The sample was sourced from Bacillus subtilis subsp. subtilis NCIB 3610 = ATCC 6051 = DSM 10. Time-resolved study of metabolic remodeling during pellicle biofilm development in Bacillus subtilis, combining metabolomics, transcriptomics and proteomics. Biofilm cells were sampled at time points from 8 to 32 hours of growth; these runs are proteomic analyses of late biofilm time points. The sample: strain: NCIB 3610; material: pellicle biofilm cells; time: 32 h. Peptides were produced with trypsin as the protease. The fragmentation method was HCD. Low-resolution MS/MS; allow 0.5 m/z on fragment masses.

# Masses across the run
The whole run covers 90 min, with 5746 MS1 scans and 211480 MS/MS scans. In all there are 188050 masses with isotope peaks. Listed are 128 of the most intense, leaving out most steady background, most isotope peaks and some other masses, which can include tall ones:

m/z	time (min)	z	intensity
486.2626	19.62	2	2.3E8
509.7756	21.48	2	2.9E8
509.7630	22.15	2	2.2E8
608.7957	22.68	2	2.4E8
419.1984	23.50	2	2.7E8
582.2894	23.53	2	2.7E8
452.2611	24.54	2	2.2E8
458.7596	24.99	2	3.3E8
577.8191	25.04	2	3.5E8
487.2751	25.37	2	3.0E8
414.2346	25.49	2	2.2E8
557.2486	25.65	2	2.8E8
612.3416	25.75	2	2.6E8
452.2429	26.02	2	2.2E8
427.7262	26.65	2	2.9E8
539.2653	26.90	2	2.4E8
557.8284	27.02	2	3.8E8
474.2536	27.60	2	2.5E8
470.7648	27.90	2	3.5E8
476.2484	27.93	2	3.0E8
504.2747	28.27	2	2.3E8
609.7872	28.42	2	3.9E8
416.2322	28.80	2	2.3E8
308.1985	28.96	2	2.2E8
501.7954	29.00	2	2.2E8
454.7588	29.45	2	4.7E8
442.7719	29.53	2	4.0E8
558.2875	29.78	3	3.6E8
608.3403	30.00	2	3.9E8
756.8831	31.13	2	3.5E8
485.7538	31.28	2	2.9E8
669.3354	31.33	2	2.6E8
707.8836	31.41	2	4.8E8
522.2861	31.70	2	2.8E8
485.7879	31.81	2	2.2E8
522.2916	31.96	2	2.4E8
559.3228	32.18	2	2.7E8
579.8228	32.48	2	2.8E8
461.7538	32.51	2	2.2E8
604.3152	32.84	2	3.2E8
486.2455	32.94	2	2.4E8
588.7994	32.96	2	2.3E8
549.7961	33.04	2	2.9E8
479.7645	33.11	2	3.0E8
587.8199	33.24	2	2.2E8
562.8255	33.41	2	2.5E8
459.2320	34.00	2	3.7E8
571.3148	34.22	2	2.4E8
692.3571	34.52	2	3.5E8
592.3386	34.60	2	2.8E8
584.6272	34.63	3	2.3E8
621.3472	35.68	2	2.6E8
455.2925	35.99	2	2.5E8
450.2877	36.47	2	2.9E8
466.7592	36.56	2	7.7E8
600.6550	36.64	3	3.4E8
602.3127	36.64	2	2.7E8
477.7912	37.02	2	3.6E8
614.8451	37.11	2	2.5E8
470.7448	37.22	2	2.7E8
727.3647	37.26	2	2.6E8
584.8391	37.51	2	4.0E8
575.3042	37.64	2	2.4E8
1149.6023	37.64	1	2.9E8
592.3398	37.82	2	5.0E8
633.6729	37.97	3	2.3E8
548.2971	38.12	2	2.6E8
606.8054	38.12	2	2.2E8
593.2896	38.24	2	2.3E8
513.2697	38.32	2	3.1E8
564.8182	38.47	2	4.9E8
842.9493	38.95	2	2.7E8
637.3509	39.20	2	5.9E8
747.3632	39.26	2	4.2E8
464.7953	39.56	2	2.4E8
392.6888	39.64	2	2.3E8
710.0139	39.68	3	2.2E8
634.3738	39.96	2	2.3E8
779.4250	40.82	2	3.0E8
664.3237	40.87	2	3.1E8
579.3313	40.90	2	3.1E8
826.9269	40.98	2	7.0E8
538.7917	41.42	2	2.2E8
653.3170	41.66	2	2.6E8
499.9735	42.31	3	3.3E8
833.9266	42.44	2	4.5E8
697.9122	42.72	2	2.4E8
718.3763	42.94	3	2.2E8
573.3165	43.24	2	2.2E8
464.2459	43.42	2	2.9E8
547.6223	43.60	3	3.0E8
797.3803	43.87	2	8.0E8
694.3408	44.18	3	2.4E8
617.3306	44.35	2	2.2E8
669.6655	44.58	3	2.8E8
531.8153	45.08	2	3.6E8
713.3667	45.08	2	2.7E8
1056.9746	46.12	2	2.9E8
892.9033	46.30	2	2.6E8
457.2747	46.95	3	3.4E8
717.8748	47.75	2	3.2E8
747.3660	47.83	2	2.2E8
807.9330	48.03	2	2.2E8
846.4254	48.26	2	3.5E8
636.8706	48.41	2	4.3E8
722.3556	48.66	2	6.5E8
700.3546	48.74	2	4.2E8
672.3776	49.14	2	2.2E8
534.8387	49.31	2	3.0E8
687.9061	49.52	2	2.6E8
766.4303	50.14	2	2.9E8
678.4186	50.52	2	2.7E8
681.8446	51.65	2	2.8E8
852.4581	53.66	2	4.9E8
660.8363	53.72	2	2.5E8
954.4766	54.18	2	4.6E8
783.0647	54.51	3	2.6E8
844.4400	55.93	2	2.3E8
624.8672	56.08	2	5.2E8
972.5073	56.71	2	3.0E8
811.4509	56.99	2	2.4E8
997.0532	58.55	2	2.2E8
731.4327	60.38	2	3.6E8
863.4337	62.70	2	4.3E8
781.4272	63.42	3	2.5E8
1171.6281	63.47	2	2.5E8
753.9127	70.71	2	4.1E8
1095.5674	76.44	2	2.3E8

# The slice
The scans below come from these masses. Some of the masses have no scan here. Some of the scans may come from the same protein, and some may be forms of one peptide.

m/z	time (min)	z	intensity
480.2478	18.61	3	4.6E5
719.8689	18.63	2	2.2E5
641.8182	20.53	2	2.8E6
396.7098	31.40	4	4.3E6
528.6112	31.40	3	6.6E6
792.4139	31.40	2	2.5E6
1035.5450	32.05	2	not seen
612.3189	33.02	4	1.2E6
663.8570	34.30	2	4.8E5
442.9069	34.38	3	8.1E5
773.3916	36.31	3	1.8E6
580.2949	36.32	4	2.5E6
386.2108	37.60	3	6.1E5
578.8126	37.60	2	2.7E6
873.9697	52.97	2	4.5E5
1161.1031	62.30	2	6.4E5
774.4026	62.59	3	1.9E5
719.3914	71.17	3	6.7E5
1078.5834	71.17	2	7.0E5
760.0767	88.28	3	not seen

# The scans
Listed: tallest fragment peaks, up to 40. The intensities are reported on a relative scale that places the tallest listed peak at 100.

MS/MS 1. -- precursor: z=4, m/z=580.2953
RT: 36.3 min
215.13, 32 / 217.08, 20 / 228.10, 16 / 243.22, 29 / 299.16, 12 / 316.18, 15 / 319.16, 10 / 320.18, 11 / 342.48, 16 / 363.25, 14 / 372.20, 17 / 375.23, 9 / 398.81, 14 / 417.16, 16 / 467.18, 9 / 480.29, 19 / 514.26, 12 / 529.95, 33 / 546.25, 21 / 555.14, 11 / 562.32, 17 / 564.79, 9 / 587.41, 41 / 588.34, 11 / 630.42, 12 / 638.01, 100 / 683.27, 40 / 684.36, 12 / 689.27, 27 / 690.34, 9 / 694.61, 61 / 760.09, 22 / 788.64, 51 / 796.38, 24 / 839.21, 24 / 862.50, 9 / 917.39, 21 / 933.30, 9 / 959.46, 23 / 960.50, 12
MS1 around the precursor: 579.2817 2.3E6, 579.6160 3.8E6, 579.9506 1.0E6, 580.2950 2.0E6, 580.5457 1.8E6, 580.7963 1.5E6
Peak labels: 417.16 y3 +NRK, 546.25 y4 +E, 683.27 y5 +H, 796.38 y6 +L, 398.81 y6^2+, 959.46 y7 +Y, 480.29 y7^2+, 529.95 y8^2+ +V, 587.41 y9^2+ +D, 638.01 y10^2+ +T, 694.61 y11^2+ +I, 760.09 y12^2+ +M, 788.64 y13^2+ +G, 839.21 y14^2+ +T, 299.16 b3 +ANI, 514.26 b5 +NT, 684.36 y5 isotope, 960.50 y7 isotope
Putative IDs:
  ANINTQTGMITDVYLHENRK (0.99)
Source protein: Uncharacterized protein YueH (yueH, O32093)

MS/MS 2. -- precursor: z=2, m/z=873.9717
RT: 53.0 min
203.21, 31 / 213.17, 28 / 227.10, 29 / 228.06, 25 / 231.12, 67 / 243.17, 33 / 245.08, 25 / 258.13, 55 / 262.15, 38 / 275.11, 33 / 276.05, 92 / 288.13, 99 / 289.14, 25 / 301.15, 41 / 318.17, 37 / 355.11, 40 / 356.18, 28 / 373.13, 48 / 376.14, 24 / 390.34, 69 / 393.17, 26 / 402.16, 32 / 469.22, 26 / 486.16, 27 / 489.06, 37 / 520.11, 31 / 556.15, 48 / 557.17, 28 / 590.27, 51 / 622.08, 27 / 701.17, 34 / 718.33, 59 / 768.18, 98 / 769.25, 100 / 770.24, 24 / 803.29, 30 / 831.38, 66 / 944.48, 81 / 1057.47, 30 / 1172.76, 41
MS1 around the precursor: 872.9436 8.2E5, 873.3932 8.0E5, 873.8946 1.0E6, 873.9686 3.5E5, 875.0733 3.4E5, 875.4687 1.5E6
Peak labels: 275.11 y2 +QK, 390.34 y3 +D, 590.27 y5 +TV, 718.33 y6 +Q, 831.38 y7 +I, 944.48 y8 +L, 1057.47 y9 +I, 1172.76 y10 +D, 318.17 b3 +GIF, 803.29 b7
Putative IDs:
  GIFQEDILIQTVDQK (0.99)
Source protein: Uncharacterized lipoprotein YfjD (yfjD, O31555)

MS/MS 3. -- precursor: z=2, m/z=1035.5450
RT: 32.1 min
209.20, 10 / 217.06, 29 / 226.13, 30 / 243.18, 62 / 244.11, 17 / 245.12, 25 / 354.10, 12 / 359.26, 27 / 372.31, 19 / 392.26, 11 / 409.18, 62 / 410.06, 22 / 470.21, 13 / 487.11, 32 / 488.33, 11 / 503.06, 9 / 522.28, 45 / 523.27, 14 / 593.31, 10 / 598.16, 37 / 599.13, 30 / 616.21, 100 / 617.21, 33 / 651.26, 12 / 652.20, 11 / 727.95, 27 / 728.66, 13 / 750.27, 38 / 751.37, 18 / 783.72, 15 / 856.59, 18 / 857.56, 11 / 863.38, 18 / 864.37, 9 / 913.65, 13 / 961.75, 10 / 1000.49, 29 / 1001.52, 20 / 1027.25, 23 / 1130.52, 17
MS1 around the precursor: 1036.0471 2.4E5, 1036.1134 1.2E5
Peak labels: 409.18 y3 +PHR, 522.28 y4 +L, 651.26 y5 +E, 750.27 y6 +V, 863.38 y7 +I, 1000.49 y8 +H, 727.95 y12^2+, 856.59 y14^2+ +KE, 913.65 y15^2+ +N, 245.12 b2 +LM, 359.26 b3 +N, 487.11 b4 +K, 616.21 b5 +E, 470.21 b4-17, 598.16 b5-18, 217.06 a2, 410.06 y3 isotope, 523.27 y4 isotope, 617.21 b5 isotope, 751.37 y6 isotope, 864.37 y7 isotope, 1001.52 y8 isotope
Putative IDs:
  LMNKEPVEEHIVELPHR (0.99)
Source protein: Catabolite control protein A (ccpA, P25144)

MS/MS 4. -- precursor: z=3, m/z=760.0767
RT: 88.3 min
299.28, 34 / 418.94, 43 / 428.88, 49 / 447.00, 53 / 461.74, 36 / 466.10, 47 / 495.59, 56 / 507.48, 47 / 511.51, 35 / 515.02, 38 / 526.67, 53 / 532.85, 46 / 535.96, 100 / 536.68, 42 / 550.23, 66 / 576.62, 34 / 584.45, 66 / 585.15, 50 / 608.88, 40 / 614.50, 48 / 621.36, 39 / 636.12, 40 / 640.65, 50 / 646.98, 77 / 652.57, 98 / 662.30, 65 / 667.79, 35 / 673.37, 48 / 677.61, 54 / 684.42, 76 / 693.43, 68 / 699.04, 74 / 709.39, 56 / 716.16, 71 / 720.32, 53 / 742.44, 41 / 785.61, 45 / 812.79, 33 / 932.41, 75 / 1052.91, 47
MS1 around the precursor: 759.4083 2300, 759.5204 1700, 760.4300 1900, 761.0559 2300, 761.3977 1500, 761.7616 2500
Peak labels: nothing assigned
Putative IDs: unassigned

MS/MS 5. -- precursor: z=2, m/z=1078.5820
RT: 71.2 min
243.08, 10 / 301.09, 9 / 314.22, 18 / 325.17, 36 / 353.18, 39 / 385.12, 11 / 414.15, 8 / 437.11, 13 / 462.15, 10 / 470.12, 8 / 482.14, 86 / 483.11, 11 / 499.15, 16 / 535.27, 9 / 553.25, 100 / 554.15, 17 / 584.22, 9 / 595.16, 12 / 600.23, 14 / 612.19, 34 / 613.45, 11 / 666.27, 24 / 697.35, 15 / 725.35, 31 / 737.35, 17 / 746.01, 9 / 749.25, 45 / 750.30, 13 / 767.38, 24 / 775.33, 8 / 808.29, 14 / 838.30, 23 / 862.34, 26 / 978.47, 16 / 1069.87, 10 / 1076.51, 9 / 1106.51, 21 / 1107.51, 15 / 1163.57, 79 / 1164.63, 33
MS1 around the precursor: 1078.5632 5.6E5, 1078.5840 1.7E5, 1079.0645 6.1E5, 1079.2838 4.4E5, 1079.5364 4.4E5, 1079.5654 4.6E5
Peak labels: 750.30 y6, 1107.51 y9 +PLF, 612.19 b5, 725.35 b6 +I, 838.30 b7 +I, 385.12 y3-18, 595.16 b5-17, 470.12 a4, 584.22 a5, 697.35 a6
Putative IDs:
  IPTWNIIPNPLFFEAVER (0.90)
Source protein: Uncharacterized lipoprotein YfjD (yfjD, O31555)

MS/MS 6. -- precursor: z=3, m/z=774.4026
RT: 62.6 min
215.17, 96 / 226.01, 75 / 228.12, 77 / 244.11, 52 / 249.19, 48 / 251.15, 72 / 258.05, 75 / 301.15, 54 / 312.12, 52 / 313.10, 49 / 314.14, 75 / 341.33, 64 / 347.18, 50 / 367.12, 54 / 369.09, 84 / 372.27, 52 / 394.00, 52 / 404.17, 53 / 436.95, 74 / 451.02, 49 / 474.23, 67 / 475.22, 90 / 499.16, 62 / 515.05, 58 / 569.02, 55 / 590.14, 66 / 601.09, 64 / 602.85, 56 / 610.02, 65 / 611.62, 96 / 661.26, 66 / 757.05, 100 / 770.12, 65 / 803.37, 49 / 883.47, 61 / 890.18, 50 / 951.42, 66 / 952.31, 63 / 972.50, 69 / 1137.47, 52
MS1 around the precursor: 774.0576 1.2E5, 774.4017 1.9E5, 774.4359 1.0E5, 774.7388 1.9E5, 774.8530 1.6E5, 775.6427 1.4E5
Peak labels: 770.12 y6, 883.47 y7 +I, 215.17 b2 +TL, 314.14 b3 +V, 951.42 b9, 1137.47 b10 +W
Putative IDs:
  TLVAVPQLEWSTIISYEEDK (0.90)
Source protein: Uncharacterized protein YueH (yueH, O32093)

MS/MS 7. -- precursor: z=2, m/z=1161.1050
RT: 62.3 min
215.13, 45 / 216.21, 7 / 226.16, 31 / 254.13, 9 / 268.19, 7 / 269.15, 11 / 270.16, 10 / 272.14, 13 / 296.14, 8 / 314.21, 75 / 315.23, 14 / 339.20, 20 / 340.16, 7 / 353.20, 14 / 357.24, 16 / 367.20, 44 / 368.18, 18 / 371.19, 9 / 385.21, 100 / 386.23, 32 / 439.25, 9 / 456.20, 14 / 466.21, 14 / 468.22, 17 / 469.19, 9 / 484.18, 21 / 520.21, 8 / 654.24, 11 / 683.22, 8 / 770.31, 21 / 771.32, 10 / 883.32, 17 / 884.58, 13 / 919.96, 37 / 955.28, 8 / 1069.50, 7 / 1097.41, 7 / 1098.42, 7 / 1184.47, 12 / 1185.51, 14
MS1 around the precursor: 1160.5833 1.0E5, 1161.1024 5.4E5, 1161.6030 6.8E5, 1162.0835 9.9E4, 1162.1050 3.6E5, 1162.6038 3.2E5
Same neutral mass as scan 6, in a different charge state and at about the same time. The peaks in common include scan 6's b2, b3, y6 and y7.
Peak labels: 520.21 y4, 683.22 y5 +Y, 770.31 y6 +S, 883.32 y7 +I, 1097.41 y9 +TI, 1184.47 y10 +S, 215.13 b2 +TL, 314.21 b3 +V, 385.21 b4 +A, 484.18 b5 +V, 296.14 b3-18, 367.20 b4-18, 466.21 b5-18, 357.24 a4, 456.20 a5, 386.23 b4 isotope, 771.32 y6 isotope
Putative IDs:
  TLVAVPQLEWSTIISYEEDK (0.99)
Source protein: Uncharacterized protein YueH (yueH, O32093)

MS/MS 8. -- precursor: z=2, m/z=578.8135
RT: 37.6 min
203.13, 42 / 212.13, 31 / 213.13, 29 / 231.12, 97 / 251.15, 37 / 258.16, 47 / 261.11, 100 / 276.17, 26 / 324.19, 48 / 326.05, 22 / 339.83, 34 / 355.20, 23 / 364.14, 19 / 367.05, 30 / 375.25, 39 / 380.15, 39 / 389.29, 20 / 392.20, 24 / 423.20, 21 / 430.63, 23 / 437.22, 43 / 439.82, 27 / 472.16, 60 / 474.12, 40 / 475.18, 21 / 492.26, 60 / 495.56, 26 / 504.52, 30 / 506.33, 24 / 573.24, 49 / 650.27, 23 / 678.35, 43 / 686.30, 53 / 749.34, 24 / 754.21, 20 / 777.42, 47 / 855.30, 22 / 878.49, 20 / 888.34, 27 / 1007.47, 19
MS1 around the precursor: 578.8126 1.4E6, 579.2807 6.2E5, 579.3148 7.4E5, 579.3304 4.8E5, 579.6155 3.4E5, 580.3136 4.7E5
Peak labels: 380.15 y3 +TEM, 355.20 b3 +KII, 492.26 b4 +H, 678.35 b5 +W, 339.83 b5^2+, 777.42 b6 +V, 389.29 b6^2+, 878.49 b7 +T, 439.82 b7^2+, 1007.47 b8 +E, 504.52 b8^2+
Putative IDs:
  KIIHWVTEM (0.99)
Source protein: Uncharacterized protein YueH (yueH, O32093)

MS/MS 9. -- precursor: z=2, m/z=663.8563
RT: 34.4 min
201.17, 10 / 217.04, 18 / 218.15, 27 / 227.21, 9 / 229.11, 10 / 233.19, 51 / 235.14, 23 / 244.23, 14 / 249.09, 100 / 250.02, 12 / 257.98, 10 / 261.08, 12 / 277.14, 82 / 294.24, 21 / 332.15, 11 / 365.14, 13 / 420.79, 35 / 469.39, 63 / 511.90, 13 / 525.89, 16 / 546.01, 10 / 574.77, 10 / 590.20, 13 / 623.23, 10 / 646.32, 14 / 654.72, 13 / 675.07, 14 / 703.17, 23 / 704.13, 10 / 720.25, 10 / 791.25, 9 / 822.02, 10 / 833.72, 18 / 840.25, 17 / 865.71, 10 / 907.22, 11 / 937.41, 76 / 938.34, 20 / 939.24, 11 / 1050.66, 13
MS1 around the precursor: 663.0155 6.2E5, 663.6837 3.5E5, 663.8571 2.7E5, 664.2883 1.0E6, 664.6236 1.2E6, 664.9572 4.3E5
Peak labels: 218.15 y2 +AK, 590.20 y5 +NEE, 703.17 y6 +L, 840.25 y7 +H, 420.79 y7^2+, 937.41 y8 +P, 469.39 y8^2+, 1050.66 y9 +L, 525.89 y9^2+, 277.14 b2 +YI, 249.09 a2, 654.72 p-18^2+, 704.13 y6 isotope, 938.34 y8 isotope
Putative IDs:
  YILPHLNEEAK (0.99)
Source protein: Uncharacterized lipoprotein YfjD (yfjD, O31555)

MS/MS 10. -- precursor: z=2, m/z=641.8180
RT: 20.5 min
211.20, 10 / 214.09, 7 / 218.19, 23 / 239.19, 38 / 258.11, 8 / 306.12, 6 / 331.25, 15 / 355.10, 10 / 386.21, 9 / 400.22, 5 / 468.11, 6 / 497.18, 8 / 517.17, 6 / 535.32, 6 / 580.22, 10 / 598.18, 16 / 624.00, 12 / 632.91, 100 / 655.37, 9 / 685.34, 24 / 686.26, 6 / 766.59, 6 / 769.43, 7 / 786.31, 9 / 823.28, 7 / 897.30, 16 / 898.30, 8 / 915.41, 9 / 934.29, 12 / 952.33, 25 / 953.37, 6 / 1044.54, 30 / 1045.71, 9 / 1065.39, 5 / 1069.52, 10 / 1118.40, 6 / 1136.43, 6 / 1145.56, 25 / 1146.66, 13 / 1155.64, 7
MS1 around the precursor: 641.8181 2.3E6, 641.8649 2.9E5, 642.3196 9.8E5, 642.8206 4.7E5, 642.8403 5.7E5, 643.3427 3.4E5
Peak labels: 218.19 y2 +AK, 331.25 y3 +L, 517.17 y5 +GE, 685.34 y7 +PA, 786.31 y8 +T, 915.41 y9 +E, 1044.54 y10 +E, 1145.56 y11 +T, 239.19 b2 +HT, 497.18 b4 +EE, 598.18 b5 +T, 823.28 b8 +PAG, 952.33 b9 +E, 1065.39 b10 +L, 1136.43 b11 +A, 769.43 y8-17, 580.22 b5-18, 934.29 b9-18, 1118.40 b11-18, 211.20 a2, 632.91 p-18^2+, 686.26 y7 isotope, 953.37 b9 isotope, 1045.71 y10 isotope, 1146.66 y11 isotope
Putative IDs:
  HTEETPAGELAK (0.99)
Source protein: Uncharacterized protein YueH (yueH, O32093)

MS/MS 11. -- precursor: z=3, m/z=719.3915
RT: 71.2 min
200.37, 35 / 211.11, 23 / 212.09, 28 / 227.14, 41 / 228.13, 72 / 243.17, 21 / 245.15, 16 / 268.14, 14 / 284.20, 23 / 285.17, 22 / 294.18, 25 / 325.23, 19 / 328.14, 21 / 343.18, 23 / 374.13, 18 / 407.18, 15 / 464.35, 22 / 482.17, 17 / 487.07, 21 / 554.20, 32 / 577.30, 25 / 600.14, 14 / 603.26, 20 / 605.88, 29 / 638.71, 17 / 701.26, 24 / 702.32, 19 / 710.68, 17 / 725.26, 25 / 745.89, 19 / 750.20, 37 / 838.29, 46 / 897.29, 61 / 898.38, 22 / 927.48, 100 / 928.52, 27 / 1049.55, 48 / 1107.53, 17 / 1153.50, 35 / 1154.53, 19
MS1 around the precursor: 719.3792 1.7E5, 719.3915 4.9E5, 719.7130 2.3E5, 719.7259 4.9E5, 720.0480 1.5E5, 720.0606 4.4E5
The same neutral mass as scan 5, at another charge and at about the same time. Shared peaks include that scan's b6, b7, y6 and y9.
Peak labels: 603.26 y5, 750.20 y6 +F, 897.29 y7 +F, 1107.53 y9 +PL, 554.20 y9^2+, 211.11 b2 +IP, 725.26 b6, 838.29 b7 +I, 1049.55 b9 +PN, 927.48 b16^2+, 284.20 a3, 898.38 y7 isotope
Putative IDs:
  IPTWNIIPNPLFFEAVER (0.90)
Source protein: Uncharacterized lipoprotein YfjD (yfjD, O31555)

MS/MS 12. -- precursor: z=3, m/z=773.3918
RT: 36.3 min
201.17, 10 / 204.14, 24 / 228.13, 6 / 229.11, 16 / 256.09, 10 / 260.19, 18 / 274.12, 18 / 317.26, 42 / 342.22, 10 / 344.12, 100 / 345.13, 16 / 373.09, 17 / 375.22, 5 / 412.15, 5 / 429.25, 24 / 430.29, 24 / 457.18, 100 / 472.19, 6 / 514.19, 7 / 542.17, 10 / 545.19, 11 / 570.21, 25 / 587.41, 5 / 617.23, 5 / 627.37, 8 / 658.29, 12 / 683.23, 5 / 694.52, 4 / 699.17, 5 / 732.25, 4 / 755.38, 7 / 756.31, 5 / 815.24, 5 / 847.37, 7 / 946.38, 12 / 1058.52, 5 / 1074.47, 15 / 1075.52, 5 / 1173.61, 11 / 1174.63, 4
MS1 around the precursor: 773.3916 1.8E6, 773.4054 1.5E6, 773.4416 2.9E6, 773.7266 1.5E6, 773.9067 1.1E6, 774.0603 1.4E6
Same neutral mass as scan 1, at another charge and at about the same time. The peaks in common include that scan's b5, y5, y9^2+ and y11^2+.
Peak labels: 274.12 y4^2+, 683.23 y5 +H, 342.22 y5^2+, 1058.52 y8 +VYL, 1173.61 y9 +D, 587.41 y9^2+, 694.52 y11^2+ +IT, 514.19 b5, 1174.63 y9 isotope
Putative IDs:
  ANINTQTGMITDVYLHENRK (0.85)
  GESIASIQSEKIEMEIEAPEK (0.10)
Source protein: Uncharacterized protein YueH (yueH, O32093)

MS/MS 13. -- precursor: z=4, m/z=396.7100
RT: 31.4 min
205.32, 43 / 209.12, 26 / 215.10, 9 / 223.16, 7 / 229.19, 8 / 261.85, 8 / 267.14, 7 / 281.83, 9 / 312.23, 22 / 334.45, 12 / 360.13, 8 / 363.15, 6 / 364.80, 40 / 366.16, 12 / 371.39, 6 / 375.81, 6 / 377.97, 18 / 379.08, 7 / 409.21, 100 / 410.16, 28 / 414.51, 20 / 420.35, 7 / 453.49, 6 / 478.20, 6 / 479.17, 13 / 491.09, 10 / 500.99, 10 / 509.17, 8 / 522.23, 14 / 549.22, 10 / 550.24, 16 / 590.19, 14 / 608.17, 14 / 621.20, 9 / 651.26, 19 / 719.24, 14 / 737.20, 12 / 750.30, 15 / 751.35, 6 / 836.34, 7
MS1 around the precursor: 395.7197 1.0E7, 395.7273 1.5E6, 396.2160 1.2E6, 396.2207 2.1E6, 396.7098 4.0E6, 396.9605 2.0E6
Against scan 3, the neutral mass is about 486.26 Da lighter. The peaks in common include scan 3's y3, y4, y5 and y6.
Peak labels: 312.23 y2 +HR, 409.21 y3 +P, 205.32 y3^2+, 522.23 y4 +L, 261.85 y4^2+, 651.26 y5 +E, 750.30 y6 +V, 375.81 y6^2+, 500.99 y8^2+ +HI, 334.45 y8^3+, 420.35 y10^3+ +EE, 453.49 y11^3+ +V, 209.12 b2-18, 410.16 y3 isotope, 751.35 y6 isotope
Putative IDs:
  EPVEEHIVELPHR (0.99)
Source protein: Catabolite control protein A (ccpA, P25144)

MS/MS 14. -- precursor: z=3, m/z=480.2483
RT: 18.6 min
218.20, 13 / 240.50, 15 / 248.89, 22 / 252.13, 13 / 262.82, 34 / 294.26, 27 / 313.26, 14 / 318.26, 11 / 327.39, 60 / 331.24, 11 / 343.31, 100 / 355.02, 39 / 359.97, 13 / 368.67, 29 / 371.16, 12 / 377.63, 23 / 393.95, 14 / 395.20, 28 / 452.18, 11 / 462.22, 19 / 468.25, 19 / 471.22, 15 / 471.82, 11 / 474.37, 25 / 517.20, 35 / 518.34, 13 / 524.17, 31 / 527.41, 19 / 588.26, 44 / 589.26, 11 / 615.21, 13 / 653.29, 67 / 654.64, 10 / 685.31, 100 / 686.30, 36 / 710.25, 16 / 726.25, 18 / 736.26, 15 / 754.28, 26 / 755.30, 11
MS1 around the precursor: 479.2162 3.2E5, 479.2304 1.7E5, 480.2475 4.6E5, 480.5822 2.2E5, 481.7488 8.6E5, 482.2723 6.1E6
Relative to scan 10, this peptide measures about 156.10 Da heavier. Shared peaks include that scan's y2, y3, y5 and y7. Shifted by that mass: that scan's b2 to 395.20 (b3 here), b4 to 653.29 (b5 here), b5 to 754.28 (b6 here).
Peak labels: 218.20 y2 +AK, 331.24 y3 +L, 517.20 y5 +GE, 588.26 y6 +A, 685.31 y7 +P, 343.31 y7^2+, 393.95 y8^2+ +T, 395.20 b3 +RHT, 524.17 b4 +E, 262.82 b4^2+, 653.29 b5 +E, 754.28 b6 +T, 377.63 b6^2+, 736.26 b6-18, 368.67 b6-18^2+, 327.39 b5^2+ or b9^3+, 474.37 p-18^3+, 518.34 y5 isotope, 589.26 y6 isotope, 686.30 y7 isotope, 755.30 b6 isotope
Putative IDs:
  RHTEETPAGELAK (0.99)
Source protein: Uncharacterized protein YueH (yueH, O32093)

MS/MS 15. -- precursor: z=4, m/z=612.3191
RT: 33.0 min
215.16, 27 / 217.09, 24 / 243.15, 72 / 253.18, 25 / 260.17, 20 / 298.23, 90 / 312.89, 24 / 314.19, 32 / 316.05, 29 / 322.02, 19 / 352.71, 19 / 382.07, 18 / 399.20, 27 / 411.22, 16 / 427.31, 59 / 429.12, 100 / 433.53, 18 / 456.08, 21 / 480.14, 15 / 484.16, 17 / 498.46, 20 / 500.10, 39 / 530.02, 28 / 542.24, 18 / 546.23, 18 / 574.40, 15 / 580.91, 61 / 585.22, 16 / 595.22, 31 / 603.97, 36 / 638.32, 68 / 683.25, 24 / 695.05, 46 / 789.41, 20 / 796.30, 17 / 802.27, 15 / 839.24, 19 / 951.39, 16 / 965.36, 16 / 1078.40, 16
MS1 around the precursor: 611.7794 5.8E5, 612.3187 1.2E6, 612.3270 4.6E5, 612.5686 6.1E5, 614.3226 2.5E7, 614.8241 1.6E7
Compared with scan 1, the neutral mass is about 128.10 Da heavier. The peaks in common include scan 1's y4, y5, y6, y10^2+ and y14^2+. Shifted by that mass: scan 1's b3 to 427.31 (b4 here).
Peak labels: 546.23 y4, 683.25 y5 +H, 796.30 y6 +L, 638.32 y10^2+, 839.24 y14^2+, 314.19 b3 +KAN, 427.31 b4 +I, 322.02 b6^2+ +NT, 695.05 b13^2+, 951.39 b17^2+, 530.02 y8^2+ or b10^2+
Putative IDs:
  KANINTQTGMITDVYLHENRK (0.99)
Source protein: Uncharacterized protein YueH (yueH, O32093)

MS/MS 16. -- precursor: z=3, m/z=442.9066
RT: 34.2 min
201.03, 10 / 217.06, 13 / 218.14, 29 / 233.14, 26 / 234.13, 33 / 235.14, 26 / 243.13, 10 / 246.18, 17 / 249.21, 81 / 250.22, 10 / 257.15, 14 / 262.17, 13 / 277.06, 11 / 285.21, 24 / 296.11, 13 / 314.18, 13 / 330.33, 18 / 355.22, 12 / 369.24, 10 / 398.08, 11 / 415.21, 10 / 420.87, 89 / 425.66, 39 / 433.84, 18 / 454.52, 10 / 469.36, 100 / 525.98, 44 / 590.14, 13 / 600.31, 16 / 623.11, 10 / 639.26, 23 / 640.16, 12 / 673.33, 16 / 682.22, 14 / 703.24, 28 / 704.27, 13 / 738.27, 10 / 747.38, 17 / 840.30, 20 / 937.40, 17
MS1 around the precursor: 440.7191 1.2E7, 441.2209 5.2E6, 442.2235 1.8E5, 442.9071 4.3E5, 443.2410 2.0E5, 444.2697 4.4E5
The same neutral mass as scan 9, in a different charge state and at about the same time. The peaks in common include that scan's y2, y5, y6, y7, y7^2+, y8, y8^2+ and y9^2+.
Peak labels: 218.14 y2 +AK, 590.14 y5 +NEE, 296.11 y5^2+, 703.24 y6 +L, 840.30 y7 +H, 420.87 y7^2+, 937.40 y8 +P, 469.36 y8^2+, 525.98 y9^2+ +L, 277.06 b2 +YI, 369.24 b6^2+, 201.03 y2-17, 249.21 a2, 704.27 y6 isotope
Putative IDs:
  YILPHLNEEAK (0.99)
Source protein: Uncharacterized lipoprotein YfjD (yfjD, O31555)

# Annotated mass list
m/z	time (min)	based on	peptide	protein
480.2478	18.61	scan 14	RHTEETPAGELAK	yueH
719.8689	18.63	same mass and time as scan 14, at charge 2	RHTEETPAGELAK	yueH
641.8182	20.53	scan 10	HTEETPAGELAK	yueH
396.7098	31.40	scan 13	EPVEEHIVELPHR	ccpA
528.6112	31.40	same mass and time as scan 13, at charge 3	EPVEEHIVELPHR	ccpA
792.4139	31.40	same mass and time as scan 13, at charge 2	EPVEEHIVELPHR	ccpA
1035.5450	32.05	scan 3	LMNKEPVEEHIVELPHR	ccpA
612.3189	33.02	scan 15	KANINTQTGMITDVYLHENRK	yueH
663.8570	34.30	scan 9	YILPHLNEEAK	yfjD
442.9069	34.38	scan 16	YILPHLNEEAK	yfjD
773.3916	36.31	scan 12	ANINTQTGMITDVYLHENRK	yueH
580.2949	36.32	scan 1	ANINTQTGMITDVYLHENRK	yueH
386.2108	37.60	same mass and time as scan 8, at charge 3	KIIHWVTEM	yueH
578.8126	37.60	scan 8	KIIHWVTEM	yueH
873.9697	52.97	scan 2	GIFQEDILIQTVDQK	yfjD
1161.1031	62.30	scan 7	TLVAVPQLEWSTIISYEEDK	yueH
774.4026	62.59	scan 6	TLVAVPQLEWSTIISYEEDK	yueH
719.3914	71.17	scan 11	IPTWNIIPNPLFFEAVER	yfjD
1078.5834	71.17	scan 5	IPTWNIIPNPLFFEAVER	yfjD
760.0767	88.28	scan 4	unassigned	-

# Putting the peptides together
- Scans 1, 6, 7, 8, 10, 12, 14 and 15: 6 peptides of Uncharacterized protein YueH (yueH, O32093). These scans cover residues 5-25, 29-48 and 61-82 of its 82 residues.
- Scans 2, 5, 9, 11 and 16: 3 peptides of Uncharacterized lipoprotein YfjD (yfjD, O31555). These scans cover residues 114-128 and 132-160 of its 185 residues.
- Scans 3 and 13: 2 peptides of Catabolite control protein A (ccpA, P25144). These scans cover residues 309-325 of its 334 residues.